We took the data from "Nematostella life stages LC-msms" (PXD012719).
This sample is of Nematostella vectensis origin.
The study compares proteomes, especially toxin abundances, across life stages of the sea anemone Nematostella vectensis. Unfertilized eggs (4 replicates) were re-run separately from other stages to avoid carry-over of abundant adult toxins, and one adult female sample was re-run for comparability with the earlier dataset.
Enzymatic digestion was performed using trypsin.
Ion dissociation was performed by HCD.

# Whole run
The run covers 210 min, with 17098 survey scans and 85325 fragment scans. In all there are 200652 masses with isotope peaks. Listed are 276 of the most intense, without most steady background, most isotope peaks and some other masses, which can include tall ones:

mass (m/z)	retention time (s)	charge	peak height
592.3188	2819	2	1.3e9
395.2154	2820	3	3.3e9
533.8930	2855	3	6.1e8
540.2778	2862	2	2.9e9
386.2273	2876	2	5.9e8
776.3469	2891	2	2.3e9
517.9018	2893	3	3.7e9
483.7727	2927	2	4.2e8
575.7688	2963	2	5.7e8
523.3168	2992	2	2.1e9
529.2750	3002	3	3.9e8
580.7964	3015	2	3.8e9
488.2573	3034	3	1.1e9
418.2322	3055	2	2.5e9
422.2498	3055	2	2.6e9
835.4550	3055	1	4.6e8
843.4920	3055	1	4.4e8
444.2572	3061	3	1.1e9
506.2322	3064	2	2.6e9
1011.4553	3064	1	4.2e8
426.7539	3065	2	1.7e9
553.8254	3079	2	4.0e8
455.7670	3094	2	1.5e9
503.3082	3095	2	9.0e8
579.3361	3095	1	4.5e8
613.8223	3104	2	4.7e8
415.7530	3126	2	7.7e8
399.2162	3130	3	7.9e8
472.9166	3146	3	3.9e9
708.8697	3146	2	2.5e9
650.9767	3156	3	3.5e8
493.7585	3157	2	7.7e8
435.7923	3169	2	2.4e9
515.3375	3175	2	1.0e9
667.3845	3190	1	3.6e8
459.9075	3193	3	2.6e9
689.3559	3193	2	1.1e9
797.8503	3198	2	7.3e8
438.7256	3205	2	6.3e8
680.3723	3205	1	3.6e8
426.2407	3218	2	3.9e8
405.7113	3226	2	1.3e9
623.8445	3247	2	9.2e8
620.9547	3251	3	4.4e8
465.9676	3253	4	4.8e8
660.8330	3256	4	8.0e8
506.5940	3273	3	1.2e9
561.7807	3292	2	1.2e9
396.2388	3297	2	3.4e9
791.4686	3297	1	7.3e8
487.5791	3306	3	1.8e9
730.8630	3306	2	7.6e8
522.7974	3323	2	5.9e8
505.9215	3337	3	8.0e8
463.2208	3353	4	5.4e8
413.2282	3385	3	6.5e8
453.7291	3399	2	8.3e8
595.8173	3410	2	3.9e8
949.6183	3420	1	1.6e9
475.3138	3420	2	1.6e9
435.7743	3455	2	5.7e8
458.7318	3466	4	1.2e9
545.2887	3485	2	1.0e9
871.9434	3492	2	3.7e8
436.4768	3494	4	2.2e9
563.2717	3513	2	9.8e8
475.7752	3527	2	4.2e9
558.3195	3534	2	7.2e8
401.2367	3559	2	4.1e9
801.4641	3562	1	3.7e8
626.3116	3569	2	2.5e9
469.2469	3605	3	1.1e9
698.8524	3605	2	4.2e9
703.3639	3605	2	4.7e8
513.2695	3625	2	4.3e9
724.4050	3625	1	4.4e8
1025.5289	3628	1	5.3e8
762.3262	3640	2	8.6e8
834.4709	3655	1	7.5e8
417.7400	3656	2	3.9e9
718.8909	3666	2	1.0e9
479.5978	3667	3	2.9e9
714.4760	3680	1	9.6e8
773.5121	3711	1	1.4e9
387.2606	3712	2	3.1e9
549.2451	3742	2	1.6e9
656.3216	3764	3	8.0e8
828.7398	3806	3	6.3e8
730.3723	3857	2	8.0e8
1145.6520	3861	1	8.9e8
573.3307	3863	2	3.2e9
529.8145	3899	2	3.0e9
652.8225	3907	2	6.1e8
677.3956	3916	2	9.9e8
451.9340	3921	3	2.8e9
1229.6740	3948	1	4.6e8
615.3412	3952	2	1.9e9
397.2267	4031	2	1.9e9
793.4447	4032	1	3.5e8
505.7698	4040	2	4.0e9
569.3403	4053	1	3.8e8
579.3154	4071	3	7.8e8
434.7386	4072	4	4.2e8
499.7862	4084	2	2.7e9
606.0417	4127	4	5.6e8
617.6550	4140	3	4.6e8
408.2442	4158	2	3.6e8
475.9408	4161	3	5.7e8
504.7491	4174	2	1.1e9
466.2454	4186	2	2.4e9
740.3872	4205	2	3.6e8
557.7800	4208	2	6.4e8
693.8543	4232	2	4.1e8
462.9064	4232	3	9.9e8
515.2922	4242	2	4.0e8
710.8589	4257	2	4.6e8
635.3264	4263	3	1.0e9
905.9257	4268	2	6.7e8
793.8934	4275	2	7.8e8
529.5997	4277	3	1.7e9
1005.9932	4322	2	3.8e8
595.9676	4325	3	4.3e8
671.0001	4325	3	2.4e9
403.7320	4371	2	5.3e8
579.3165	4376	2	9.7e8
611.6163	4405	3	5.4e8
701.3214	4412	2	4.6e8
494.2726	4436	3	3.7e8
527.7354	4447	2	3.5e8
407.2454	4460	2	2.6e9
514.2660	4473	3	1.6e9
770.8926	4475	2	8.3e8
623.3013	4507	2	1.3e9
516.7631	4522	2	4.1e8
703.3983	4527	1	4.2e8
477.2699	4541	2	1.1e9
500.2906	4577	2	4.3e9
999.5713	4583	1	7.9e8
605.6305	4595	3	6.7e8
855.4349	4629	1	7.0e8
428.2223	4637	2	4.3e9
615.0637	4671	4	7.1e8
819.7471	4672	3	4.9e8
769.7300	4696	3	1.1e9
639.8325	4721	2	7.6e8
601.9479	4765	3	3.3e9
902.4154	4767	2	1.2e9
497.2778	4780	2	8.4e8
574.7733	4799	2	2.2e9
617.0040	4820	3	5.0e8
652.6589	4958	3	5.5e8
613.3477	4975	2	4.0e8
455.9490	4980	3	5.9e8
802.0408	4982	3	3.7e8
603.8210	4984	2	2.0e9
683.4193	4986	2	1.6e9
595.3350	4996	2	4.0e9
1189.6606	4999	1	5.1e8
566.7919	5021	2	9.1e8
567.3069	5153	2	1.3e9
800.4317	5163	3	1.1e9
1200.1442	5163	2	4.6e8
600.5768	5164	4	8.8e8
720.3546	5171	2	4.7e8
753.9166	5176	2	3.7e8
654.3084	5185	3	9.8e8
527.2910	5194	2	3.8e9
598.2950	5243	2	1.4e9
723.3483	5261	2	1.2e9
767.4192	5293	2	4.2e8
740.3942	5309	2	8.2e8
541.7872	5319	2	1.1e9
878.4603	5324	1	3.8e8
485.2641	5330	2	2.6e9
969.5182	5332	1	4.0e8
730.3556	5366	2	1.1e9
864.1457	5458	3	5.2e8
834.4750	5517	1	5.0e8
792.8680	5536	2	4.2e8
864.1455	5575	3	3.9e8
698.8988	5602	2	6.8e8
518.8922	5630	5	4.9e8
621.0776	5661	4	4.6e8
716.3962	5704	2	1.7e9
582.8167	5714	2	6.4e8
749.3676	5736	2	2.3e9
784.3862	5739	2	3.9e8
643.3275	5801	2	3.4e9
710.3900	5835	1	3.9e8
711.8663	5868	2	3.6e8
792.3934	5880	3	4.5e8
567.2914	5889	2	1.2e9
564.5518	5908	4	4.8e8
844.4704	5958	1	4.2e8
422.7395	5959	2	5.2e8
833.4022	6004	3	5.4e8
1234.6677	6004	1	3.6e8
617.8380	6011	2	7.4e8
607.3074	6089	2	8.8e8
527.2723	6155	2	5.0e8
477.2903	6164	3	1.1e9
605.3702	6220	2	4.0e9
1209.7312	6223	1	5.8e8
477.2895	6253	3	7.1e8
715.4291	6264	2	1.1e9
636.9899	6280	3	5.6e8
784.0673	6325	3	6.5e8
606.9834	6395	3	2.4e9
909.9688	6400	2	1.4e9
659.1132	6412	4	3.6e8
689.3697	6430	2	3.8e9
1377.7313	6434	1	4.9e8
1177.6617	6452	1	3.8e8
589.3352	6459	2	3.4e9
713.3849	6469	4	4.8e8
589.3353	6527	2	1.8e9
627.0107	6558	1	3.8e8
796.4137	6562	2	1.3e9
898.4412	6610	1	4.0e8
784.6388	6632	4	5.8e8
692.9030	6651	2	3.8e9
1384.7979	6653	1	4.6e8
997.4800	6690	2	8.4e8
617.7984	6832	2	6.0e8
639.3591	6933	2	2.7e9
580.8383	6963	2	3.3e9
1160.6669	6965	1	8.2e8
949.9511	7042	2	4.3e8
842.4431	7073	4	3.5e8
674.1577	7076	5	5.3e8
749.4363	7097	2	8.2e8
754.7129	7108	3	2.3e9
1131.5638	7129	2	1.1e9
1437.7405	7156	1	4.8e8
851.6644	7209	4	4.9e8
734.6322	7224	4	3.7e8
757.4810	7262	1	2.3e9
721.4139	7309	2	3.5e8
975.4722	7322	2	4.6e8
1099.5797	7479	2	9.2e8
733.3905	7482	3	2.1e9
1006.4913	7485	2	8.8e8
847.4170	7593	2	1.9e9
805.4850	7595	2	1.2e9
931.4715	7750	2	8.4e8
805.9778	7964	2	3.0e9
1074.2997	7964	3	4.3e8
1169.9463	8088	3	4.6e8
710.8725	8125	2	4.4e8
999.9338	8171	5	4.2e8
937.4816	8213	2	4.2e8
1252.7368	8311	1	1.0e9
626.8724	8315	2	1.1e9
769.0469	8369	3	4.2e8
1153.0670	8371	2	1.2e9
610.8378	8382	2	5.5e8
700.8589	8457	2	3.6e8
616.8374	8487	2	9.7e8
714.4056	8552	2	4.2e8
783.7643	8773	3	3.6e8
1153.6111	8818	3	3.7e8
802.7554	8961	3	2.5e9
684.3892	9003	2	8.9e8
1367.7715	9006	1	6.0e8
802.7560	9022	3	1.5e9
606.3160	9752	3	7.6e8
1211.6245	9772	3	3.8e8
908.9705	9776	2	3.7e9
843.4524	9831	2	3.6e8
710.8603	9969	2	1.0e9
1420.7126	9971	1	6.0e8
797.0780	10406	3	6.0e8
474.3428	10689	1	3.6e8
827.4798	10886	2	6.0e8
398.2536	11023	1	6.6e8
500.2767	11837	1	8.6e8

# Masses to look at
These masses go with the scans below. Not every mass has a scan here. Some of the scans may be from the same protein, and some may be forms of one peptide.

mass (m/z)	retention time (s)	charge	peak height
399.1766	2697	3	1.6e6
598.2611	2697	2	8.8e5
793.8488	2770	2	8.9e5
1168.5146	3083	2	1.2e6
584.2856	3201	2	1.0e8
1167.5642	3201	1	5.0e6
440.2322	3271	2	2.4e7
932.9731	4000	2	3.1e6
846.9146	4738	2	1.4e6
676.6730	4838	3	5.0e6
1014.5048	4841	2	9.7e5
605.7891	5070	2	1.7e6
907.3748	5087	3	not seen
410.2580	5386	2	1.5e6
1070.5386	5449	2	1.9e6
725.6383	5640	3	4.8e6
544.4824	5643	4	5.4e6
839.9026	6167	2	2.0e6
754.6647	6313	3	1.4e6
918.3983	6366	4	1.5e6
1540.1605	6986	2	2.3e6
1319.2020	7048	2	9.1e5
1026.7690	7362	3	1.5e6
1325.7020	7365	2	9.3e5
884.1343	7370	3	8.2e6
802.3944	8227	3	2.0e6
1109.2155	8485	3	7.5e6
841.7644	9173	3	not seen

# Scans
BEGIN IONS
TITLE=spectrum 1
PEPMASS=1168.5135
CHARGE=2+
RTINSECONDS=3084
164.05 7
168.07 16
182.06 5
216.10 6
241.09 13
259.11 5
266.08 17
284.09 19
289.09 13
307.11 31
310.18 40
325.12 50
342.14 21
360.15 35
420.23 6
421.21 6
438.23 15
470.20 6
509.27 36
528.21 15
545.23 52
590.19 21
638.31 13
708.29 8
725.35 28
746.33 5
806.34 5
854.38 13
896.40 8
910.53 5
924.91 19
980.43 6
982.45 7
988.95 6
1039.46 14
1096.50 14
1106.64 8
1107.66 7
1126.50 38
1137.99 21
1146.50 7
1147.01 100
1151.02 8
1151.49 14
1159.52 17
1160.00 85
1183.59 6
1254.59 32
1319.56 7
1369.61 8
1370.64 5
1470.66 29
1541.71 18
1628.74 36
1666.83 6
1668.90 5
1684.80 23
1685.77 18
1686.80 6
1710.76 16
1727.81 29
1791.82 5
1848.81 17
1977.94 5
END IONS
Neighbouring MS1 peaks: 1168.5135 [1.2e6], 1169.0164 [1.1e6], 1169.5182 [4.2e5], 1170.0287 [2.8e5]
Rank 1: (carb)-TNTQGYSATDKGSQESEAQYK - probable, 90%
Fragment matches:
m/z 310.18: y2 +YK
m/z 438.23: y3 +Q
m/z 509.27: y4 +A
m/z 638.31: y5 +E
m/z 725.35: y6 +S
m/z 854.38: y7 +E
m/z 982.45: y8 +Q
m/z 1126.50: y10 +GS
m/z 1254.59: y11 +K
m/z 1369.61: y12 +D
m/z 1470.66: y13 +T
m/z 1541.71: y14 +A
m/z 1628.74: y15 +S
m/z 1791.82: y16 +Y
m/z 896.40: y16++
m/z 1848.81: y17 +G
m/z 924.91: y17++
m/z 988.95: y18++ +Q
m/z 1039.46: y19++ +T
m/z 1096.50: y20++ +N
m/z 259.11: b2 +(carb)-TN
m/z 360.15: b3 +T
m/z 545.23: b5 +QG
m/z 708.29: b6 +Y
m/z 806.34: b15++
m/z 420.23: y3-H2O
m/z 421.21: y3-NH3
m/z 980.43: y18-NH3++
m/z 241.09: b2-H2O
m/z 342.14: b3-H2O
m/z 470.20: b4-H2O
m/z 528.21: b5-NH3
m/z 1159.52: prec-H2O++
m/z 1160.00: prec-NH3++
m/z 216.10: internal-NT

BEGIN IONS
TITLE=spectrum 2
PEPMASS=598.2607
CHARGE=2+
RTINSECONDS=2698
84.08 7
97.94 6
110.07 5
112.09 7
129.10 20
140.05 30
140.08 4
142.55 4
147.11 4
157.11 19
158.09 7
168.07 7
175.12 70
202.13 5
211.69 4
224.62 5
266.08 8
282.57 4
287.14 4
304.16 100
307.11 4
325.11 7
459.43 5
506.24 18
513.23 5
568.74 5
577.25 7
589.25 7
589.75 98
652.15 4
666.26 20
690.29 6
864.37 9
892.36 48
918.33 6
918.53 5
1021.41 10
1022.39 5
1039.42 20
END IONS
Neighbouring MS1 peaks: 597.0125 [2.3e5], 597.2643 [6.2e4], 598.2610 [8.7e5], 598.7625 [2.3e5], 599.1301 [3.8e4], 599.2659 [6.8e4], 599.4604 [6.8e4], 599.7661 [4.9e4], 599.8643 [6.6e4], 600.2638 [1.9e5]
Rank 1: RGYEC(cam)PEER - secure, 99%
Fragment matches:
m/z 175.12: y1 +R
m/z 304.16: y2 +E
m/z 690.29: y5 +C(cam)PE
m/z 1039.42: y8 +GYE
m/z 506.24: b4
m/z 666.26: b5 +C(cam)
m/z 892.36: b7 +PE
m/z 1021.41: b8 +E
m/z 157.11: y1-H2O
m/z 158.09: y1-NH3
m/z 287.14: y2-NH3
m/z 513.23: y4-NH3
m/z 1022.39: y8-NH3
m/z 864.37: a7
m/z 589.25: prec-H2O++
m/z 589.75: prec-NH3++
m/z 112.09: immonium R-NH3

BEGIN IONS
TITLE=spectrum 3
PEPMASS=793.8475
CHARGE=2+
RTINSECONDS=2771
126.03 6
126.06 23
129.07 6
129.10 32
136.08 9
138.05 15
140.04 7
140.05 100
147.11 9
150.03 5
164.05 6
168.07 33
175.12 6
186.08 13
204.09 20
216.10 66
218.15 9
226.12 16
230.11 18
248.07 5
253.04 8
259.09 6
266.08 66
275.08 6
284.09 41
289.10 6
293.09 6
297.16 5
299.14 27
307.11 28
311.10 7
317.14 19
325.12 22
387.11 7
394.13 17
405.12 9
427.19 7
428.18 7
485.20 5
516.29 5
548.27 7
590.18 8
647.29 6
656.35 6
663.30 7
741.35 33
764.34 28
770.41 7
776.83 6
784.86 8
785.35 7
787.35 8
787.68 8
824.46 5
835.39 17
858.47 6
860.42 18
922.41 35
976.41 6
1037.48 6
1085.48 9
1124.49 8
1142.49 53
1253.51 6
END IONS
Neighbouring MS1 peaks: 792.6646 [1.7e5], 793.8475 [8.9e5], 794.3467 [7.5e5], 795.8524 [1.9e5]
Rank 1: TNTQGYSATDKGSQE - secure, 99%
Fragment matches:
m/z 548.27: y5
m/z 663.30: y6 +D
m/z 764.34: y7 +T
m/z 835.39: y8 +A
m/z 922.41: y9 +S
m/z 1085.48: y10 +Y
m/z 1142.49: y11 +G
m/z 216.10: b2 +TN
m/z 317.14: b3 +T
m/z 259.09: y2-NH3
m/z 1124.49: y11-H2O
m/z 1253.51: y12-NH3
m/z 299.14: b3-H2O
m/z 427.19: b4-H2O
m/z 428.18: b4-NH3
m/z 485.20: b5-NH3
m/z 647.29: b13-H2O++
m/z 785.35: prec-NH3++
m/z 136.08: immonium Y

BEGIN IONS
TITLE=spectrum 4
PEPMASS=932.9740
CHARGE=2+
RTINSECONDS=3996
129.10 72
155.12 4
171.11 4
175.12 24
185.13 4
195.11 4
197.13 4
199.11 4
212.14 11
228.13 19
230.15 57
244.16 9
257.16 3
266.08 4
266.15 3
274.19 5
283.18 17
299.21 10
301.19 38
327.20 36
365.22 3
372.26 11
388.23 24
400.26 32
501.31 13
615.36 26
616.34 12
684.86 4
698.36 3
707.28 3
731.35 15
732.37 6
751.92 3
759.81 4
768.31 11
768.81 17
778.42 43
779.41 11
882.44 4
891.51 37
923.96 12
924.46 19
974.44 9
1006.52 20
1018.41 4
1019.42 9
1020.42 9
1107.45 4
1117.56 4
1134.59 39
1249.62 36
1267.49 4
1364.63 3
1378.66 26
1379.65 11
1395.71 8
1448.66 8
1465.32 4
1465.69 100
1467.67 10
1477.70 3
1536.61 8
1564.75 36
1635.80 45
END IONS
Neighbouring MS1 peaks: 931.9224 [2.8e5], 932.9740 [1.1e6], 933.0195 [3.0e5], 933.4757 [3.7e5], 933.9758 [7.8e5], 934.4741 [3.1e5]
Rank 1: TKAVSEDQDIYNLNVR - secure, 99%
Fragment matches:
m/z 175.12: y1 +R
m/z 274.19: y2 +V
m/z 388.23: y3 +N
m/z 501.31: y4 +L
m/z 615.36: y5 +N
m/z 778.42: y6 +Y
m/z 891.51: y7 +I
m/z 1006.52: y8 +D
m/z 1134.59: y9 +Q
m/z 1249.62: y10 +D
m/z 1378.66: y11 +E
m/z 1465.69: y12 +S
m/z 1564.75: y13 +V
m/z 1635.80: y14 +A
m/z 882.44: y15++ +K
m/z 230.15: b2 +TK
m/z 301.19: b3 +A
m/z 400.26: b4 +V
m/z 616.34: b6 +SE
m/z 731.35: b7 +D
m/z 974.44: b9 +QD
m/z 1364.63: b12 +IYN
m/z 1477.70: b13 +L
m/z 257.16: y2-NH3
m/z 1117.56: y9-NH3
m/z 1448.66: y12-NH3
m/z 212.14: b2-H2O
m/z 283.18: b3-H2O
m/z 372.26: a4
m/z 923.96: prec-H2O++
m/z 924.46: prec-NH3++
m/z 171.11: internal-AV
m/z 228.13: internal-NL
m/z 299.21: internal-KAV
m/z 327.20: internal-LNV

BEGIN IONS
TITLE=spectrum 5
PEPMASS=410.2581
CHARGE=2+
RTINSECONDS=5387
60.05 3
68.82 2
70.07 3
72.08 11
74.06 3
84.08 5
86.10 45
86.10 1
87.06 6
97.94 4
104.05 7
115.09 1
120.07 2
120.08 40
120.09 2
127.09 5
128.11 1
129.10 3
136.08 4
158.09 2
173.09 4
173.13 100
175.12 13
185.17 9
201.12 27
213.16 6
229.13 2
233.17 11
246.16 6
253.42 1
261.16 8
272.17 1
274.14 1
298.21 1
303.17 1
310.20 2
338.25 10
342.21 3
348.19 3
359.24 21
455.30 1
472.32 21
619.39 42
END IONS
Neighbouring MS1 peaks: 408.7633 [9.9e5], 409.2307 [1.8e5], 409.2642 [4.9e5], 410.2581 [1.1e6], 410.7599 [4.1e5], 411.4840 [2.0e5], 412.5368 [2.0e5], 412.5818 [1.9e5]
Rank 1: SLFLIAR - secure, 98%
Fragment matches:
m/z 175.12: y1 +R
m/z 246.16: y2 +A
m/z 359.24: y3 +I
m/z 472.32: y4 +L
m/z 619.39: y5 +F
m/z 310.20: y5++
m/z 201.12: b2 +SL
m/z 348.19: b3 +F
m/z 158.09: y1-NH3
m/z 229.13: y2-NH3
m/z 342.21: y3-NH3
m/z 455.30: y4-NH3
m/z 60.05: a1
m/z 173.13: a2
m/z 233.17: internal-LF-CO
m/z 261.16: internal-LF
m/z 298.21: internal-LIA
m/z 86.10: immonium L/I
m/z 120.08: immonium F

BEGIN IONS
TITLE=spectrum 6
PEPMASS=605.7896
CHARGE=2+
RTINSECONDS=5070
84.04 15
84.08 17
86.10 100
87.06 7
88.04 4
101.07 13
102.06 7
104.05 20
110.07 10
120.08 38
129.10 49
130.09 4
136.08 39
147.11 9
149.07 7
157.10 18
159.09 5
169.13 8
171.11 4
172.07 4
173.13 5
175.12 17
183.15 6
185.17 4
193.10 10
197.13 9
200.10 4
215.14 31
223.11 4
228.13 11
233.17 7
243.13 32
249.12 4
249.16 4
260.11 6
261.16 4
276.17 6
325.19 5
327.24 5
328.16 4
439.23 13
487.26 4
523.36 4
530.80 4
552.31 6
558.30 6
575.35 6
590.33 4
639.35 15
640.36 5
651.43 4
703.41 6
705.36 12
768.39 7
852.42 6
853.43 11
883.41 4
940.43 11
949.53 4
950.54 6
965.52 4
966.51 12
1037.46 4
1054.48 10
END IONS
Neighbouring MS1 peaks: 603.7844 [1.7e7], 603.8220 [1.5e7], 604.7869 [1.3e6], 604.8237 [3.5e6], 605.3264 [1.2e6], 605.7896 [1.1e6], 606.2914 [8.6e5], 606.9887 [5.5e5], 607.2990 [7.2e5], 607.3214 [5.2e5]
Rank 1: (carb)-LNGDESIYTR - probable, 90%
Fragment matches:
m/z 175.12: y1 +R
m/z 276.17: y2 +T
m/z 439.23: y3 +Y
m/z 552.31: y4 +I
m/z 639.35: y5 +S
m/z 768.39: y6 +E
m/z 883.41: y7 +D
m/z 940.43: y8 +G
m/z 1054.48: y9 +N
m/z 157.10: b1 +(carb)-L
m/z 328.16: b3 +NG
m/z 1037.46: y9-NH3
m/z 129.10: a1
m/z 172.07: internal-NG
m/z 84.04: immonium E-H2O
m/z 86.10: immonium L/I
m/z 87.06: immonium N
m/z 88.04: immonium D
m/z 102.06: immonium E
m/z 136.08: immonium Y

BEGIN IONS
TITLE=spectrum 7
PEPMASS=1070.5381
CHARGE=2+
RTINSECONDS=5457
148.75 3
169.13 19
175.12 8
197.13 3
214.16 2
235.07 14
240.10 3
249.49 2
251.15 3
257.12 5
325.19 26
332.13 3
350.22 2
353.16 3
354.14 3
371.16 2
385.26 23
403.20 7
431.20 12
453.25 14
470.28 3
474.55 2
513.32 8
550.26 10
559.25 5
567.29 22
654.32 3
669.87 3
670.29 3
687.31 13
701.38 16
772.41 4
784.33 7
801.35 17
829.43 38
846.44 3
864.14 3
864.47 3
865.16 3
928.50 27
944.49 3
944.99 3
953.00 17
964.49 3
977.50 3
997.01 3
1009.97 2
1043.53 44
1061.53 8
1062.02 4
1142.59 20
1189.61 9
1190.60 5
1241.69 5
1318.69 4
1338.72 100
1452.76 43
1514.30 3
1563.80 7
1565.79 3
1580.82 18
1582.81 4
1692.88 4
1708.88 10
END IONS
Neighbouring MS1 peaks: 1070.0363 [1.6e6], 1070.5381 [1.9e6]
Rank 1: M(ox)SPVQQNPVVDVGAGMQPLR with an M+1 precursor - secure, 99%
Fragment matches:
m/z 175.12: y1 +R
m/z 385.26: y3 +PL
m/z 513.32: y4 +Q
m/z 701.38: y6 +GM
m/z 772.41: y7 +A
m/z 829.43: y8 +G
m/z 928.50: y9 +V
m/z 1043.53: y10 +D
m/z 1142.59: y11 +V
m/z 1338.72: y13 +PV
m/z 669.87: y13++
m/z 1452.76: y14 +N
m/z 1580.82: y15 +Q
m/z 1708.88: y16 +Q
m/z 953.00: y18++ +PV
m/z 235.07: b2 +M(ox)S
m/z 332.13: b3 +P
m/z 431.20: b4 +V
m/z 559.25: b5 +Q
m/z 687.31: b6 +Q
m/z 801.35: b7 +N
m/z 1563.80: y15-NH3
m/z 846.44: y16-NH3++
m/z 944.49: y18-NH3++
m/z 670.29: b6-NH3
m/z 784.33: b7-NH3
m/z 403.20: a4
m/z 1061.53: prec-NH3++
m/z 169.13: internal-PV-CO
m/z 197.13: internal-PV
m/z 257.12: internal-QQ
m/z 325.19: internal-PVQ
m/z 453.25: internal-PVQQ
m/z 567.29: internal-PVQQN

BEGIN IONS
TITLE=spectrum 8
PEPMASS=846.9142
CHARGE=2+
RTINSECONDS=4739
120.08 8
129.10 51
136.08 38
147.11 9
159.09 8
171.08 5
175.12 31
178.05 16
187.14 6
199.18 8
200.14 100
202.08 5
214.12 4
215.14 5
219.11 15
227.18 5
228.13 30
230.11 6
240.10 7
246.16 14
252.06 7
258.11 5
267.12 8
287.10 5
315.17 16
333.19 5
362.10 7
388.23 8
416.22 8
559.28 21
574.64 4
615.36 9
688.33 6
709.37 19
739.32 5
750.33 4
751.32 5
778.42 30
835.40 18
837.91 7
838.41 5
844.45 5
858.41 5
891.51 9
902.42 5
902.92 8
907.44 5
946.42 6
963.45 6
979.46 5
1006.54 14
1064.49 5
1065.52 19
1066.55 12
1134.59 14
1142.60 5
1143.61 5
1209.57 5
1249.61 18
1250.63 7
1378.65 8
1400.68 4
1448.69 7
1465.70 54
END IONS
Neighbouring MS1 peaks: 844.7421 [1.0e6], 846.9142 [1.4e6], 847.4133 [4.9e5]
Relative to scan 4, this peptide measures about 172.12 Da lighter. Recurring here: that scan's y5, y6, y7, y8, y9, y10, y11 and y12. Moved by the same mass: scan 4's b4 to 228.13 (b2 here).
Rank 1: (cam)-AVSEDQDIYNLNVR - favoured, 65%
Fragment matches:
m/z 175.12: y1 +R
m/z 388.23: y3 +NV
m/z 615.36: y5 +NL
m/z 778.42: y6 +Y
m/z 891.51: y7 +I
m/z 1006.54: y8 +D
m/z 1134.59: y9 +Q
m/z 1249.61: y10 +D
m/z 1378.65: y11 +E
m/z 1465.70: y12 +S
m/z 228.13: b2 +(cam)-AV
m/z 315.17: b3 +S
m/z 559.28: y9-NH3++
m/z 1448.69: y12-NH3
m/z 200.14: a2
m/z 837.91: prec-H2O++
m/z 838.41: prec-NH3++
m/z 214.12: internal-NV
m/z 136.08: immonium Y

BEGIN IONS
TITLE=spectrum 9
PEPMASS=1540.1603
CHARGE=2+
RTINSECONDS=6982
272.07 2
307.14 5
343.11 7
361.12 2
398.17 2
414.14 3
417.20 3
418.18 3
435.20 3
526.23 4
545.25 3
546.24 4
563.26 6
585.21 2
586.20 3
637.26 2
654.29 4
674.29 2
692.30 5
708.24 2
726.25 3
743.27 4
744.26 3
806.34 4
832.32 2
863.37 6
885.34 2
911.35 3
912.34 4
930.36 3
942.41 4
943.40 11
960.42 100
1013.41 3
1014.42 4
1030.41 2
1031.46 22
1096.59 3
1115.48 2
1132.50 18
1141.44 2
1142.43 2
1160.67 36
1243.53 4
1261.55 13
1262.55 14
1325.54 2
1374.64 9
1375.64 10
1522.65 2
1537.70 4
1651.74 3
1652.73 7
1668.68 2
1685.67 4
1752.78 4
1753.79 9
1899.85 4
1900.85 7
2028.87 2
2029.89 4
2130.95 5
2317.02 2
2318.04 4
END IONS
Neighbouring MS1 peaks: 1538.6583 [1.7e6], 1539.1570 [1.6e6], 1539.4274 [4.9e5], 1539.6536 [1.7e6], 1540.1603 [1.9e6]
Rank 1: EC(cam)AANGGTWTEFTNYLETAPGNEQQC(cam)K with an M+3 precursor - favoured, 80%; EC(cam)AANGGTWTEFTN(deam)YLETAPGNEQQC(cam)K with an M+2 precursor - outside chance, 20%
The extra dalton could be deamidation or an isotope peak.
Fragment matches under the best match:
m/z 307.14: y2 +C(cam)K
m/z 435.20: y3 +Q
m/z 563.26: y4 +Q
m/z 692.30: y5 +E
m/z 806.34: y6 +N
m/z 863.37: y7 +G
m/z 960.42: y8 +P
m/z 1031.46: y9 +A
m/z 1132.50: y10 +T
m/z 1261.55: y11 +E
m/z 1374.64: y12 +L
m/z 1537.70: y13 +Y
m/z 1651.74: y14 +N
m/z 1752.78: y15 +T
m/z 1899.85: y16 +F
m/z 2028.87: y17 +E
m/z 361.12: b3 +EC(cam)A
m/z 418.18: y3-NH3
m/z 545.25: y4-H2O
m/z 674.29: y5-H2O
m/z 942.41: y8-H2O
m/z 943.40: y8-NH3
m/z 1014.42: y9-NH3
m/z 1115.48: y10-NH3
m/z 1243.53: y11-H2O
m/z 272.07: b2-H2O
m/z 343.11: b3-H2O
m/z 414.14: b4-H2O
m/z 585.21: b6-H2O
m/z 743.27: b8-H2O
m/z 744.26: b8-NH3
m/z 1030.41: b10-H2O
m/z 1685.67: b15-NH3
m/z 398.17: internal-PGNE
m/z 526.23: internal-FTNY
m/z 654.29: internal-PGNEQQ
m/z 1262.55: y11 isotope
m/z 1375.64: y12 isotope
m/z 1652.73: y14 isotope
m/z 1753.79: y15 isotope
m/z 1900.85: y16 isotope
m/z 2029.89: y17 isotope

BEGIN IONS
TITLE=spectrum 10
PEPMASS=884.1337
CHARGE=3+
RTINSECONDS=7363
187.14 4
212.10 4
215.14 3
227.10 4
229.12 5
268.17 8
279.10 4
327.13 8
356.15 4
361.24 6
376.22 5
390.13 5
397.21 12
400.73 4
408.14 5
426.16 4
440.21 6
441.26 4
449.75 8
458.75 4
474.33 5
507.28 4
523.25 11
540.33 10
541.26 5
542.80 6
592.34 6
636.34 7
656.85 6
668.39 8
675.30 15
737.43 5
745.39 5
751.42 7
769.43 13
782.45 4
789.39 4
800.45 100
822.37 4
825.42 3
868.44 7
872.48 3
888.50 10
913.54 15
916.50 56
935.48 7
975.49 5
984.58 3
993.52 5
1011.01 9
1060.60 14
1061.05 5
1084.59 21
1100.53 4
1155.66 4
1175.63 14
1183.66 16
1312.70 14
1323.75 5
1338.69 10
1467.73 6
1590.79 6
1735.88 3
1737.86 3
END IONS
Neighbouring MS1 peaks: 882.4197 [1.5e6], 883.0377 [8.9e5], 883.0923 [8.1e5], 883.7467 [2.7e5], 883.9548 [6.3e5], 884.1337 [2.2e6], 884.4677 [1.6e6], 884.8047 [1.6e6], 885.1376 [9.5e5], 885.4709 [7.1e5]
Rank 1: unassigned

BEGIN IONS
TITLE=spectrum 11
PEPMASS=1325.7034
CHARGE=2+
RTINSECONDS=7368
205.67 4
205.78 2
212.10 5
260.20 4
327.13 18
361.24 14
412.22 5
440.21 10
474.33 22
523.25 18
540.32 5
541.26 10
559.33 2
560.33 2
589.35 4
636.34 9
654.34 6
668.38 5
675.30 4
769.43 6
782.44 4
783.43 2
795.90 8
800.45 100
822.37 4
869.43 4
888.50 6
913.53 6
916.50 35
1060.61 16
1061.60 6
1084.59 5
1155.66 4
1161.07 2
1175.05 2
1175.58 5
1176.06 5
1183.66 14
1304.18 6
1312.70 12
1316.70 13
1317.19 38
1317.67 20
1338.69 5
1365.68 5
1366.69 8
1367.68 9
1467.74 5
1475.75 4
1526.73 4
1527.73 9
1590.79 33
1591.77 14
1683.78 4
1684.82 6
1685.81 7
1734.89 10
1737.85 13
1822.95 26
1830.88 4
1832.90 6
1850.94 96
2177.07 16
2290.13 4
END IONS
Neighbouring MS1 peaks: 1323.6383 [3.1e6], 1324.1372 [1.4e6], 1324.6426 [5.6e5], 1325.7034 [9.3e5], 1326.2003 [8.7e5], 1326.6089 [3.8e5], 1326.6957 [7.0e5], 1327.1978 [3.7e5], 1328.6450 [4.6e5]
Rank 1: unknown

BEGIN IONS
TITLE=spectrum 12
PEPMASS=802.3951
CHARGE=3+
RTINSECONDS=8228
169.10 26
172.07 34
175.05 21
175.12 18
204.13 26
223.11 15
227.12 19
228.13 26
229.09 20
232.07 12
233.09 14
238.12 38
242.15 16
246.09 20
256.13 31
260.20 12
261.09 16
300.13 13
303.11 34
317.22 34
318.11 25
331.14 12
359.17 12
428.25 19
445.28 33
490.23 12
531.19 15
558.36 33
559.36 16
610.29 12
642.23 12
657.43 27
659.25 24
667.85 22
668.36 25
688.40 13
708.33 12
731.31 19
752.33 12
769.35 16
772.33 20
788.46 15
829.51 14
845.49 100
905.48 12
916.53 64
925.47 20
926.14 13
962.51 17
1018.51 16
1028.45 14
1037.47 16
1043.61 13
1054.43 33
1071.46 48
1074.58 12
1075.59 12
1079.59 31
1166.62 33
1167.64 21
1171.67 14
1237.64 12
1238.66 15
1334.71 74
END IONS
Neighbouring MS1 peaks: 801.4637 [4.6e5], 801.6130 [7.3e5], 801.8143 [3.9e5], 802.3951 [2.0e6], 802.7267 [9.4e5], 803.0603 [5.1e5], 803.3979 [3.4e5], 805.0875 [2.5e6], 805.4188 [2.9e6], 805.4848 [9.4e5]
Rank 1: (carb)-GAMNNQLNNAPASYAGMVLQLGK - probable, 85%
Fragment matches:
m/z 204.13: y2 +GK
m/z 317.22: y3 +L
m/z 445.28: y4 +Q
m/z 558.36: y5 +L
m/z 657.43: y6 +V
m/z 788.46: y7 +M
m/z 845.49: y8 +G
m/z 916.53: y9 +A
m/z 1079.59: y10 +Y
m/z 1166.62: y11 +S
m/z 1237.64: y12 +A
m/z 1334.71: y13 +P
m/z 667.85: y13++
m/z 172.07: b2 +(carb)-GA
m/z 303.11: b3 +M
m/z 531.19: b5 +NN
m/z 659.25: b6 +Q
m/z 772.33: b7 +L
m/z 1071.46: b10 +NNA
m/z 428.25: y4-NH3
m/z 642.23: b6-NH3
m/z 1054.43: b10-NH3
m/z 169.10: internal-AP
m/z 228.13: internal-LN
m/z 229.09: internal-NN
m/z 238.12: internal-PAS-H2O
m/z 242.15: internal-QL
m/z 246.09: internal-MN
m/z 256.13: internal-PAS
m/z 300.13: internal-NNA
m/z 490.23: internal-PASYA
m/z 668.36: y13++ isotope
m/z 1238.66: y12 isotope

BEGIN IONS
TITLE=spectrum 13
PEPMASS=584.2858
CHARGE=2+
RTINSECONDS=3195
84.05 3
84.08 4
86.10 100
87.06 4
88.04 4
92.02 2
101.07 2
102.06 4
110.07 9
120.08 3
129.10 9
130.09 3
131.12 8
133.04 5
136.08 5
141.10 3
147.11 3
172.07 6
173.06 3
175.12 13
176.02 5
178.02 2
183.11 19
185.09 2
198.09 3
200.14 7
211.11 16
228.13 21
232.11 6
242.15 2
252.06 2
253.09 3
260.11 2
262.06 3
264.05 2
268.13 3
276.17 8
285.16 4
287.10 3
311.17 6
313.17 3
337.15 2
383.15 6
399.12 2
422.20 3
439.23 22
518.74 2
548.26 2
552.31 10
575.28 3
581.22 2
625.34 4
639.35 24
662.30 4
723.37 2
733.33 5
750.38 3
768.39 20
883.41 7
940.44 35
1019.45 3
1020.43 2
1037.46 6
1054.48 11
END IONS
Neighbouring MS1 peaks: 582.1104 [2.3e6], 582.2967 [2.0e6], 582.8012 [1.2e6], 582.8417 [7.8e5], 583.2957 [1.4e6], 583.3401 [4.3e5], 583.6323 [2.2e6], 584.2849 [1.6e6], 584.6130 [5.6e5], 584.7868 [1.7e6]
Relative to scan 6, the neutral mass is about 43.01 Da lighter. Shared peaks include scan 6's y2, y3, y4, y5, y6, y7, y8 and y9. Moved by the same mass: scan 6's b3 to 285.16.
Rank 1: LNGDESIYTR - secure, 99%
Fragment matches:
m/z 175.12: y1 +R
m/z 276.17: y2 +T
m/z 439.23: y3 +Y
m/z 552.31: y4 +I
m/z 639.35: y5 +S
m/z 768.39: y6 +E
m/z 883.41: y7 +D
m/z 940.44: y8 +G
m/z 1054.48: y9 +N
m/z 228.13: b2 +LN
m/z 285.16: b3 +G
m/z 422.20: y3-NH3
m/z 311.17: y5-H2O++
m/z 750.38: y6-H2O
m/z 1037.46: y9-NH3
m/z 518.74: y9-H2O++
m/z 211.11: b2-NH3
m/z 268.13: b3-NH3
m/z 383.15: b4-NH3
m/z 200.14: a2
m/z 575.28: prec-H2O++
m/z 172.07: internal-NG
m/z 173.06: internal-GD
m/z 287.10: internal-NGD
m/z 84.05: immonium E-H2O
m/z 86.10: immonium L/I
m/z 87.06: immonium N
m/z 88.04: immonium D
m/z 102.06: immonium E
m/z 136.08: immonium Y

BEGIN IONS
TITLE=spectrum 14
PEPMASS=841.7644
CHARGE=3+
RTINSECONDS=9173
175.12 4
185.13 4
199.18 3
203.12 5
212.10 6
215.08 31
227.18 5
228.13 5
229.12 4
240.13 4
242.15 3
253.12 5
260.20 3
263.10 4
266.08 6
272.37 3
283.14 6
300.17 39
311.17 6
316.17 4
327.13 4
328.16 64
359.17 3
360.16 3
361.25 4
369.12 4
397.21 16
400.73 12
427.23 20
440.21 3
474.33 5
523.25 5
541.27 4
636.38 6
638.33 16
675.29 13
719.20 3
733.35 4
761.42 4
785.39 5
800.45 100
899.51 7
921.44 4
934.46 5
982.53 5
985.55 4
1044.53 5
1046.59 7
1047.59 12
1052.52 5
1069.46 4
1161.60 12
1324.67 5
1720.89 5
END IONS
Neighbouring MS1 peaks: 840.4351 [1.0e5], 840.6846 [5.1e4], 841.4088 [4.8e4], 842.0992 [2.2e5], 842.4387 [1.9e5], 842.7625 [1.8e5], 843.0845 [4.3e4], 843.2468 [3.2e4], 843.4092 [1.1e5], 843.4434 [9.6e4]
Rank 1: (carb)-GNIVQTFPAVEYDFVPNDLTIK - probable, 90%
Fragment matches:
m/z 260.20: y2 +IK
m/z 361.25: y3 +T
m/z 474.33: y4 +L
m/z 800.45: y7 +PND
m/z 400.73: y7++
m/z 899.51: y8 +V
m/z 1046.59: y9 +F
m/z 1161.60: y10 +D
m/z 1324.67: y11 +Y
m/z 1720.89: y15
m/z 934.46: y16++ +F
m/z 215.08: b2 +(carb)-GN
m/z 328.16: b3 +I
m/z 427.23: b4 +V
m/z 638.33: b6-H2O
m/z 785.39: b7-H2O
m/z 300.17: a3
m/z 212.10: internal-PN
m/z 228.13: internal-NI
m/z 229.12: internal-VE
m/z 263.10: internal-DF
m/z 311.17: internal-VPN
m/z 316.17: internal-FPA
m/z 327.13: internal-PND
m/z 397.21: internal-PAVE
m/z 440.21: internal-PNDL

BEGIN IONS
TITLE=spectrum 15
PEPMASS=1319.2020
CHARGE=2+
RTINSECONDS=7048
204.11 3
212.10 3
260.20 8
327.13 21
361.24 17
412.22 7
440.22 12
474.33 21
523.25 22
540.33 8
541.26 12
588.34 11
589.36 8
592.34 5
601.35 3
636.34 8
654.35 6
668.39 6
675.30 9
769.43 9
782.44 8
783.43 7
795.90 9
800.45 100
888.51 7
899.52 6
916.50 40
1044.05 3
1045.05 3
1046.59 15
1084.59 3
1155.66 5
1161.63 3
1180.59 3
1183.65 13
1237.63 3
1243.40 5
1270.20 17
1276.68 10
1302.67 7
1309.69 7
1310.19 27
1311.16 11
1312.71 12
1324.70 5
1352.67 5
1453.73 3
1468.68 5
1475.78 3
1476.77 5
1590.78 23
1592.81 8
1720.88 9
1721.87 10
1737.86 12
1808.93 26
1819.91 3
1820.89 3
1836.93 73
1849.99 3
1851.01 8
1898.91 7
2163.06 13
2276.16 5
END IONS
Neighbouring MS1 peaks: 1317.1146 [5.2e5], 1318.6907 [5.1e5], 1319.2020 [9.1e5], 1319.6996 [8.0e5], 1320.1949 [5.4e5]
Rank 1: RGNIVQTFPAVEYDFVPNDLTIK with an M+1 precursor - probable, 90%
Fragment matches:
m/z 260.20: y2 +IK
m/z 361.24: y3 +T
m/z 474.33: y4 +L
m/z 589.36: y5 +D
m/z 800.45: y7 +PN
m/z 899.52: y8 +V
m/z 1046.59: y9 +F
m/z 1161.63: y10 +D
m/z 1324.70: y11 +Y
m/z 1453.73: y12 +E
m/z 1720.88: y15 +PAV
m/z 540.33: b5
m/z 668.39: b6 +Q
m/z 769.43: b7 +T
m/z 916.50: b8 +F
m/z 1084.59: b10 +PA
m/z 1183.65: b11 +V
m/z 592.34: b11++
m/z 1312.71: b12 +E
m/z 1475.78: b13 +Y
m/z 1590.78: b14 +D
m/z 795.90: b14++
m/z 1737.86: b15 +F
m/z 1836.93: b16 +V
m/z 2163.06: b19 +PND
m/z 2276.16: b20 +L
m/z 782.44: y7-H2O
m/z 783.43: y7-NH3
m/z 1819.91: b16-NH3
m/z 1180.59: b21-NH3++
m/z 1155.66: a11
m/z 1808.93: a16
m/z 1309.69: prec-H2O++
m/z 1310.19: prec-NH3++
m/z 212.10: internal-PN
m/z 327.13: internal-PND
m/z 440.22: internal-PNDL
m/z 541.26: internal-PNDLT
m/z 654.35: internal-PNDLTI
m/z 675.30: internal-PAVEYD
m/z 1721.87: y15 isotope

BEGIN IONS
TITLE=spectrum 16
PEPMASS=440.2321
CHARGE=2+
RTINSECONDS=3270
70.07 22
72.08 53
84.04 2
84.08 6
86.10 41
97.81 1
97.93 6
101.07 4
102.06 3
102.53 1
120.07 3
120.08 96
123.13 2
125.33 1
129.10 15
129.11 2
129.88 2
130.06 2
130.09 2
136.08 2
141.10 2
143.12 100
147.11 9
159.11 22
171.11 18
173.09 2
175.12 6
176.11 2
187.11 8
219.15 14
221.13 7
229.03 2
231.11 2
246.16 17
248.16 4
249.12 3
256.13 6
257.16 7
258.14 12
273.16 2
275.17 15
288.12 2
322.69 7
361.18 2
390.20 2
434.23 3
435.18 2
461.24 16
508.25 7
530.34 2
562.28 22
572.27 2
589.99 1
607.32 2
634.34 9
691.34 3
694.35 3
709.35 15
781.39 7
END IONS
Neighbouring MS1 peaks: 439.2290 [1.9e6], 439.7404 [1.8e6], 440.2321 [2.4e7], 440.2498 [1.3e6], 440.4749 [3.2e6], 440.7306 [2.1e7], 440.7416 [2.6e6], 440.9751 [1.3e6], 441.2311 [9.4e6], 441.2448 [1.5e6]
Rank 1: GLFTADQK - secure, 99%
Fragment matches:
m/z 147.11: y1 +K
m/z 275.17: y2 +Q
m/z 390.20: y3 +D
m/z 461.24: y4 +A
m/z 562.28: y5 +T
m/z 709.35: y6 +F
m/z 171.11: b2 +GL
m/z 129.10: y1-H2O
m/z 130.09: y1-NH3
m/z 257.16: y2-H2O
m/z 258.14: y2-NH3
m/z 691.34: y6-H2O
m/z 143.12: a2
m/z 173.09: internal-TA
m/z 221.13: internal-FT-CO
m/z 231.11: internal-FT-H2O
m/z 249.12: internal-FT
m/z 288.12: internal-TAD
m/z 435.18: internal-FTAD
m/z 84.04: immonium Q-NH3
m/z 84.08: immonium K-NH3
m/z 86.10: immonium L/I
m/z 101.07: immonium Q
m/z 120.08: immonium F

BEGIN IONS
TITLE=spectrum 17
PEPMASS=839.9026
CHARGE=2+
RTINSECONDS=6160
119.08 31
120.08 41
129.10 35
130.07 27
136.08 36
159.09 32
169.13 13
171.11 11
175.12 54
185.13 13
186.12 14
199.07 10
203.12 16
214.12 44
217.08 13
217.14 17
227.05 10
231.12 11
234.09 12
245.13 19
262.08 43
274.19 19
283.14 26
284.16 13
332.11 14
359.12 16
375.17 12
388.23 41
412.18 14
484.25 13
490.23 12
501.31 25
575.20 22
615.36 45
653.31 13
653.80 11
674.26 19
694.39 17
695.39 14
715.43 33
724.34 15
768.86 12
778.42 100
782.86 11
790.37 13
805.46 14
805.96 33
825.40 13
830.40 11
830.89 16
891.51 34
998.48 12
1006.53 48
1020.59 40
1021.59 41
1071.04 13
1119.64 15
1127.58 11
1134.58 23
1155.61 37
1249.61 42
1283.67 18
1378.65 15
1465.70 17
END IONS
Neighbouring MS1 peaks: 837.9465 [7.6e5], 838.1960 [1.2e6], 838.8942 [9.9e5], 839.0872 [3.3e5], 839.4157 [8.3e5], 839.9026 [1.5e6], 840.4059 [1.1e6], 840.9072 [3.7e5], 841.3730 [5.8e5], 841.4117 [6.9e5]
Relative to scan 4, this peptide measures about 186.14 Da lighter. The peaks in common include that scan's y5, y6, y7, y8, y9, y10, y11 and y12. Moved by the same mass: scan 4's b4 to 214.12 (b2 here).
Rank 1: (carb)-AVSEDQDIYNLNVR - favoured, 80%
Fragment matches:
m/z 175.12: y1 +R
m/z 274.19: y2 +V
m/z 388.23: y3 +N
m/z 501.31: y4 +L
m/z 615.36: y5 +N
m/z 778.42: y6 +Y
m/z 891.51: y7 +I
m/z 1006.53: y8 +D
m/z 1134.58: y9 +Q
m/z 1249.61: y10 +D
m/z 1378.65: y11 +E
m/z 1465.70: y12 +S
m/z 214.12: b2 +(carb)-AV
m/z 724.34: y12-H2O++
m/z 283.14: b3-H2O
m/z 412.18: b4-H2O
m/z 186.12: a2
m/z 830.89: prec-H2O++
m/z 199.07: internal-SE-H2O
m/z 217.08: internal-SE
m/z 332.11: internal-SED
m/z 359.12: internal-DQD
m/z 136.08: immonium Y

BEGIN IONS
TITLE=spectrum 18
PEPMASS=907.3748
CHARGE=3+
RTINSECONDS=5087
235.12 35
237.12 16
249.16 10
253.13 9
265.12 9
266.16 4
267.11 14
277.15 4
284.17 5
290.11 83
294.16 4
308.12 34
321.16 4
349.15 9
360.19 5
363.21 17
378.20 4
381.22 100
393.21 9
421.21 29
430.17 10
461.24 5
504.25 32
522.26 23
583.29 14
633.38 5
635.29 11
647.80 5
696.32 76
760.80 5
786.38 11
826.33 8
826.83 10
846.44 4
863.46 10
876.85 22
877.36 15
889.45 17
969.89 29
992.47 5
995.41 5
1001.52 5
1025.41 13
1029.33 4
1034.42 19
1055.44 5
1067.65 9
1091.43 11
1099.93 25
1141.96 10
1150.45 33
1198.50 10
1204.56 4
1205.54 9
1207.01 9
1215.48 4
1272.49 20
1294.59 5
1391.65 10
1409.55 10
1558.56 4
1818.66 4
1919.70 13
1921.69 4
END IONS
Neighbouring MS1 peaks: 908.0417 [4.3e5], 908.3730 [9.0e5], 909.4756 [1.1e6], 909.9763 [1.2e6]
Rank 1: (carb)-TYLTMEWTNQHGC(cam)GGNEDSDPHK - probable, 90%
Fragment matches:
m/z 284.17: y2 +HK
m/z 381.22: y3 +P
m/z 583.29: y5 +SD
m/z 1055.44: y10
m/z 1215.48: y11 +C(cam)
m/z 1272.49: y12 +G
m/z 1409.55: y13 +H
m/z 826.33: y15++ +NQ
m/z 876.85: y16++ +T
m/z 969.89: y17++ +W
m/z 1034.42: y18++ +E
m/z 1099.93: y19++ +M
m/z 1150.45: y20++ +T
m/z 1207.01: y21++ +L
m/z 308.12: b2 +(carb)-TY
m/z 421.21: b3 +L
m/z 522.26: b4 +T
m/z 266.16: y2-H2O
m/z 363.21: y3-H2O
m/z 760.80: y14-NH3++
m/z 1025.41: y18-H2O++
m/z 1091.43: y19-NH3++
m/z 1141.96: y20-NH3++
m/z 1198.50: y21-NH3++
m/z 290.11: b2-H2O
m/z 504.25: b4-H2O
m/z 635.29: b5-H2O
m/z 393.21: a3
m/z 235.12: internal-PH
m/z 249.16: internal-YL-CO
m/z 277.15: internal-YL
m/z 360.19: internal-YLT-H2O
m/z 378.20: internal-YLT
m/z 826.83: y15++ isotope

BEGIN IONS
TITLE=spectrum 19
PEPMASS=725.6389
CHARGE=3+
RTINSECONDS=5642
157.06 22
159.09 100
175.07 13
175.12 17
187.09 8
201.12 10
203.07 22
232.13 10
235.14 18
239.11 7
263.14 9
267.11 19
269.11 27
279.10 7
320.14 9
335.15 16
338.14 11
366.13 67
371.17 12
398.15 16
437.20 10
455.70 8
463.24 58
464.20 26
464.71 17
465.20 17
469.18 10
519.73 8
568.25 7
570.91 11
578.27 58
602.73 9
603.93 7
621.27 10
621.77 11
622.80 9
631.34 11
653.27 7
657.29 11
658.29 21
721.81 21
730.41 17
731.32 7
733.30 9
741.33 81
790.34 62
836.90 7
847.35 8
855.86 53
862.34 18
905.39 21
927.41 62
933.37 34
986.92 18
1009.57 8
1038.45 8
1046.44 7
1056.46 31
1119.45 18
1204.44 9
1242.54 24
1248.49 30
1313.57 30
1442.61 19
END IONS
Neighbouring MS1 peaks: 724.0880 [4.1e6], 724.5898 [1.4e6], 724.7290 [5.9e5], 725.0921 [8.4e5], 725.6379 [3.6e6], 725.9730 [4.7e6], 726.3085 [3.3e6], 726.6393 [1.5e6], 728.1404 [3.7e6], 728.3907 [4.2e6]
Rank 1: SDYVMHEAWEWYDKC(cam)R - secure, 99%
Fragment matches:
m/z 175.12: y1 +R
m/z 335.15: y2 +C(cam)
m/z 463.24: y3 +K
m/z 232.13: y3++
m/z 578.27: y4 +D
m/z 741.33: y5 +Y
m/z 371.17: y5++
m/z 927.41: y6 +W
m/z 1056.46: y7 +E
m/z 1242.54: y8 +W
m/z 621.77: y8++
m/z 1313.57: y9 +A
m/z 657.29: y9++
m/z 1442.61: y10 +E
m/z 721.81: y10++
m/z 790.34: y11++ +H
m/z 855.86: y12++ +M
m/z 905.39: y13++ +V
m/z 603.93: y13+++
m/z 986.92: y14++ +Y
m/z 658.29: y14+++
m/z 203.07: b2 +SD
m/z 366.13: b3 +Y
m/z 465.20: b4 +V
m/z 733.30: b6 +MH
m/z 862.34: b7 +E
m/z 933.37: b8 +A
m/z 1119.45: b9 +W
m/z 1248.49: b10 +E
m/z 455.70: y6-NH3++
m/z 1038.45: y7-H2O
m/z 519.73: y7-H2O++
m/z 847.35: y12-NH3++
m/z 175.07: a2
m/z 437.20: a4
m/z 235.14: internal-YV-CO
m/z 239.11: internal-HE-CO
m/z 263.14: internal-YV
m/z 267.11: internal-HE
m/z 269.11: internal-MH
m/z 279.10: internal-DY
m/z 320.14: internal-HEA-H2O
m/z 338.14: internal-HEA
m/z 398.15: internal-MHE
m/z 469.18: internal-MHEA
m/z 159.09: immonium W

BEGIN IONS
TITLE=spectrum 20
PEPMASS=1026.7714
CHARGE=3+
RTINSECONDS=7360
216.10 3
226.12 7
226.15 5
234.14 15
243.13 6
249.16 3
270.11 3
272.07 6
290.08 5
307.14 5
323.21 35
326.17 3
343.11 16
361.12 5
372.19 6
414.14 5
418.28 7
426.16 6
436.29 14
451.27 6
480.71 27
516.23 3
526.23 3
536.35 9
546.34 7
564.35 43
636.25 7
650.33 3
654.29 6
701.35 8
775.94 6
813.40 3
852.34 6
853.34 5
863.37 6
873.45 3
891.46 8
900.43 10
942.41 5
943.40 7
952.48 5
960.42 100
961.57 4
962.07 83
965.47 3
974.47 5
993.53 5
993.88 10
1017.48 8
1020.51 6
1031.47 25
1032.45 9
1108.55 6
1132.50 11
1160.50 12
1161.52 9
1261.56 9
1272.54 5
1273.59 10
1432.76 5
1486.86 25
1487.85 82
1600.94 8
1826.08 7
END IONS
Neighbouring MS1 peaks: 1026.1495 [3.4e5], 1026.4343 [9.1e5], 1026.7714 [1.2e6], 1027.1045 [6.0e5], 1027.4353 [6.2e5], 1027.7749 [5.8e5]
Rank 1: EC(cam)AAN(deam)GGTWTEFTNYLETAPGNEQQC(cam)K with an M+1 precursor - favoured, 70%; EC(cam)AANGGTWTEFTN(deam)YLETAPGNEQQC(cam)K with an M+1 precursor - outside chance, 15%; EC(cam)AANGGTWTEFTNYLETAPGNEQQC(cam)K with an M+2 precursor - outside chance, 5%
The extra dalton could be deamidation or an isotope peak.
Fragment matches under the best match:
m/z 307.14: y2 +C(cam)K
m/z 863.37: y7
m/z 960.42: y8 +P
m/z 480.71: y8++
m/z 1031.47: y9 +A
m/z 516.23: y9++
m/z 1132.50: y10 +T
m/z 1261.56: y11 +E
m/z 290.08: b2 +EC(cam)
m/z 361.12: b3 +A
m/z 942.41: y8-H2O
m/z 943.40: y8-NH3
m/z 272.07: b2-H2O
m/z 343.11: b3-H2O
m/z 414.14: b4-H2O
m/z 216.10: internal-GGT
m/z 226.12: internal-APG
m/z 526.23: internal-FTNY

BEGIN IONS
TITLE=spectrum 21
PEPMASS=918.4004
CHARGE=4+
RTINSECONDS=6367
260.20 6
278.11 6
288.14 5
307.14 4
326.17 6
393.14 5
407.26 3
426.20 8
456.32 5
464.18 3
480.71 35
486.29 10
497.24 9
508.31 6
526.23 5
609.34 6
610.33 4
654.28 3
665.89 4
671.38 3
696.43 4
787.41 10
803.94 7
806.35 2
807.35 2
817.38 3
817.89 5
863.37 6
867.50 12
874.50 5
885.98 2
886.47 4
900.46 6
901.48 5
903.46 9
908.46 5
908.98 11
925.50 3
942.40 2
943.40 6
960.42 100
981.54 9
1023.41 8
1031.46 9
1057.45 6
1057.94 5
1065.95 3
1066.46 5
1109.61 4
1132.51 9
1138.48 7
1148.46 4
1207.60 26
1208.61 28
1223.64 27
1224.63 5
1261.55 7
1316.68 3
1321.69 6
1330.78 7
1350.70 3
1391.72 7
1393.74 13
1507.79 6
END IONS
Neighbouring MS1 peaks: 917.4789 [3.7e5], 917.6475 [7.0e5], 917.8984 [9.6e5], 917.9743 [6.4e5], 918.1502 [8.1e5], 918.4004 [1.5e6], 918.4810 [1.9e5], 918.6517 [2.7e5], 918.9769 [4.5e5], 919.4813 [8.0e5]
Rank 1: YNDAKEC(cam)AANGGTWTEFTNYLETAPGNEQQC(cam)K with an M+3 precursor - favoured, 75%; YNDAKEC(cam)AAN(deam)GGTWTEFTNYLETAPGNEQQC(cam)K with an M+2 precursor - outside chance, 10%
The extra dalton could be deamidation or an isotope peak.
Fragment matches under the best match:
m/z 307.14: y2 +C(cam)K
m/z 806.35: y6
m/z 863.37: y7 +G
m/z 960.42: y8 +P
m/z 480.71: y8++
m/z 1031.46: y9 +A
m/z 1132.51: y10 +T
m/z 1261.55: y11 +E
m/z 278.11: b2 +YN
m/z 393.14: b3 +D
m/z 464.18: b4 +A
m/z 1023.41: b9
m/z 1065.95: b19++
m/z 942.40: y8-H2O
m/z 943.40: y8-NH3
m/z 817.38: y14-H2O++
m/z 1138.48: b20-H2O++
m/z 526.23: internal-FTNY
m/z 654.28: internal-PGNEQQ
m/z 807.35: y6 isotope
m/z 817.89: y14-H2O++ isotope
m/z 1066.46: b19++ isotope

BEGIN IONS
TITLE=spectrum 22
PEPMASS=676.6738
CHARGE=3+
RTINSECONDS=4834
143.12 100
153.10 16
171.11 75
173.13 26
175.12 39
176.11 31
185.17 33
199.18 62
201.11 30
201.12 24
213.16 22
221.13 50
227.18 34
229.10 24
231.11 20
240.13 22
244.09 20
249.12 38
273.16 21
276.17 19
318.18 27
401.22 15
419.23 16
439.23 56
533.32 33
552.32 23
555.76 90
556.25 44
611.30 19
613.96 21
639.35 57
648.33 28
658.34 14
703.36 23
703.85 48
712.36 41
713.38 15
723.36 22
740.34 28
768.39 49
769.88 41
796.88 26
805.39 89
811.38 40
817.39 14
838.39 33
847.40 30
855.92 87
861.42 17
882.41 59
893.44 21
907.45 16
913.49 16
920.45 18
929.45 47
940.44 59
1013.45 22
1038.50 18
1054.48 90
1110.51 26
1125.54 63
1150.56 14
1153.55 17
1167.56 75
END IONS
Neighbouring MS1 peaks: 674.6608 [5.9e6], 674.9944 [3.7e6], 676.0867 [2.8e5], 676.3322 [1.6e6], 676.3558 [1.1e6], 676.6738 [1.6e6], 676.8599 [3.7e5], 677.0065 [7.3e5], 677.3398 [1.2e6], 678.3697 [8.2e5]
Against scan 13, this peptide measures about 860.44 Da heavier. Shared peaks include scan 13's y1, y2, y3, y4, y5, y6, y8 and y9.
Rank 1: GLFTADQKLNGDESIYTR - secure, 99%
Fragment matches:
m/z 175.12: y1 +R
m/z 276.17: y2 +T
m/z 439.23: y3 +Y
m/z 552.32: y4 +I
m/z 639.35: y5 +S
m/z 768.39: y6 +E
m/z 940.44: y8 +GD
m/z 1054.48: y9 +N
m/z 1167.56: y10 +L
m/z 648.33: y11++ +K
m/z 712.36: y12++ +Q
m/z 769.88: y13++ +D
m/z 805.39: y14++ +A
m/z 855.92: y15++ +T
m/z 929.45: y16++ +F
m/z 171.11: b2 +GL
m/z 318.18: b3 +F
m/z 419.23: b4 +T
m/z 703.36: y12-H2O++
m/z 703.85: y12-NH3++
m/z 796.88: y14-NH3++
m/z 847.40: y15-NH3++
m/z 920.45: y16-H2O++
m/z 153.10: b2-H2O
m/z 401.22: b4-H2O
m/z 143.12: a2
m/z 173.13: internal-SI-CO
m/z 201.12: internal-SI
m/z 221.13: internal-FT-CO
m/z 231.11: internal-FT-H2O
m/z 244.09: internal-DQ
m/z 249.12: internal-FT

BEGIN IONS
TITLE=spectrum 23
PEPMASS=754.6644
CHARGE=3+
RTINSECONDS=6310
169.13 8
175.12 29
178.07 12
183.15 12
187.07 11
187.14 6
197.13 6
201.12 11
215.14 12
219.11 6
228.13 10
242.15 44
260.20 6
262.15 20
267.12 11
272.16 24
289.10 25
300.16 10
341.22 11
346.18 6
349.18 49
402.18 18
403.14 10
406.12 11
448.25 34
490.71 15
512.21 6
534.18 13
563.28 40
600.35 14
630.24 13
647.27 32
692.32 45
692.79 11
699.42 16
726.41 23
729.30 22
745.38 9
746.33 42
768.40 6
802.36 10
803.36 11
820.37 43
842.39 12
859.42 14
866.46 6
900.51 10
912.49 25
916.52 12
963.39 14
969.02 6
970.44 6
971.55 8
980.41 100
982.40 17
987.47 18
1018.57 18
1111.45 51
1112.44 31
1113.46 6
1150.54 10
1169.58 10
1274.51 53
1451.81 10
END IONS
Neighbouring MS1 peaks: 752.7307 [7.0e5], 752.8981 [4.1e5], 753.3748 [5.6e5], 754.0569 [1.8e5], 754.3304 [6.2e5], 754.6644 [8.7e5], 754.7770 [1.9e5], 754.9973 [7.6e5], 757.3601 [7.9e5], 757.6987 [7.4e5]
Rank 1: MNC(cam)QLVLQYMC(cam)QEDVSSR with an M+1 precursor - secure, 99%
Fragment matches:
m/z 175.12: y1 +R
m/z 262.15: y2 +S
m/z 349.18: y3 +S
m/z 448.25: y4 +V
m/z 563.28: y5 +D
m/z 692.32: y6 +E
m/z 820.37: y7 +Q
m/z 980.41: y8 +C(cam)
m/z 490.71: y8++
m/z 1111.45: y9 +M
m/z 1274.51: y10 +Y
m/z 406.12: b3 +MNC(cam)
m/z 534.18: b4 +Q
m/z 647.27: b5 +L
m/z 746.33: b6 +V
m/z 859.42: b7 +L
m/z 987.47: b8 +Q
m/z 1150.54: b9 +Y
m/z 802.36: y7-H2O
m/z 803.36: y7-NH3
m/z 402.18: y7-NH3++
m/z 963.39: y8-NH3
m/z 692.79: y11-H2O++
m/z 630.24: b5-NH3
m/z 729.30: b6-NH3
m/z 842.39: b7-NH3
m/z 970.44: b8-NH3
m/z 242.15: internal-QL
m/z 289.10: internal-C(cam)Q
m/z 341.22: internal-QLV
m/z 403.14: internal-NC(cam)Q

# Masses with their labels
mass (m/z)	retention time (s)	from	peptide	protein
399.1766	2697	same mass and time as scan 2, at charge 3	RGYEC(cam)PEER	Protein DD3-3 (A7SGR6)
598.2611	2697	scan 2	RGYEC(cam)PEER	Protein DD3-3 (A7SGR6)
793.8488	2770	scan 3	TNTQGYSATDKGSQE	Protein DD3-3 (A7SGR6)
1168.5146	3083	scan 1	(carb)-TNTQGYSATDKGSQESEAQYK	Protein DD3-3 (A7SGR6)
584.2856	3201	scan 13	LNGDESIYTR	Protein DD3-3 (A7SGR6)
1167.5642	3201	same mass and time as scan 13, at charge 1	LNGDESIYTR	Protein DD3-3 (A7SGR6)
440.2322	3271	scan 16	GLFTADQK	Protein DD3-3 (A7SGR6)
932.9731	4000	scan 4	TKAVSEDQDIYNLNVR	Protein DD3-3 (A7SGR6)
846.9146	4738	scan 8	(cam)-AVSEDQDIYNLNVR (uncertain)	Protein DD3-3 (A7SGR6), if the peptide is right
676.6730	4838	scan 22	GLFTADQKLNGDESIYTR	Protein DD3-3 (A7SGR6)
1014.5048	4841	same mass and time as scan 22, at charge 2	GLFTADQKLNGDESIYTR	Protein DD3-3 (A7SGR6)
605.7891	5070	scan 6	(carb)-LNGDESIYTR	Protein DD3-3 (A7SGR6)
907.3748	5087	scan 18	(carb)-TYLTMEWTNQHGC(cam)GGNEDSDPHK	Protein DD3-3 (A7SGR6)
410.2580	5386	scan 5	SLFLIAR	Chromatin accessibility complex protein 1 (A7RQA2)
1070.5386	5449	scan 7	M(ox)SPVQQNPVVDVGAGMQPLR with an M+1 precursor	Protein DD3-3 (A7SGR6)
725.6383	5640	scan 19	SDYVMHEAWEWYDKC(cam)R	Protein DD3-3 (A7SGR6)
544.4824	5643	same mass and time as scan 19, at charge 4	SDYVMHEAWEWYDKC(cam)R	Protein DD3-3 (A7SGR6)
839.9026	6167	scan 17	(carb)-AVSEDQDIYNLNVR (uncertain)	Protein DD3-3 (A7SGR6), if the peptide is right
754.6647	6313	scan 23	MNC(cam)QLVLQYMC(cam)QEDVSSR with an M+1 precursor	Protein DD3-3 (A7SGR6)
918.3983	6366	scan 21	YNDAKEC(cam)AANGGTWTEFTNYLETAPGNEQQC(cam)K with an M+3 precursor (uncertain)	Protein DD3-3 (A7SGR6)
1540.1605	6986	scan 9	EC(cam)AANGGTWTEFTNYLETAPGNEQQC(cam)K with an M+3 precursor (uncertain)	Protein DD3-3 (A7SGR6)
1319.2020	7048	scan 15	RGNIVQTFPAVEYDFVPNDLTIK with an M+1 precursor	Protein DD3-3 (A7SGR6)
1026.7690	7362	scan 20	EC(cam)AAN(deam)GGTWTEFTNYLETAPGNEQQC(cam)K with an M+1 precursor (uncertain)	Protein DD3-3 (A7SGR6)
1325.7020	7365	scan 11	unknown	-
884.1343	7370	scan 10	unknown	-
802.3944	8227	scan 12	(carb)-GAMNNQLNNAPASYAGMVLQLGK	Protein DD3-3 (A7SGR6)
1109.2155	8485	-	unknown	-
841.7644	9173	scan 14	(carb)-GNIVQTFPAVEYDFVPNDLTIK	Protein DD3-3 (A7SGR6)

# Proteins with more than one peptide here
- Scans 1, 2, 3, 4, 6, 7, 9, 12, 13, 14, 15, 16, 18, 19, 20, 21, 22 and 23: 16 peptides of Protein DD3-3 (NEMVEDRAFT_v1g237252, A7SGR6). These scans cover residues 87-127, 138-158, 167-182, 189-206, 214-222, 277-308, 404-423, 448-463, 466-488 and 600-622 of its 647 residues. Scans 8 and 17 may belong here too.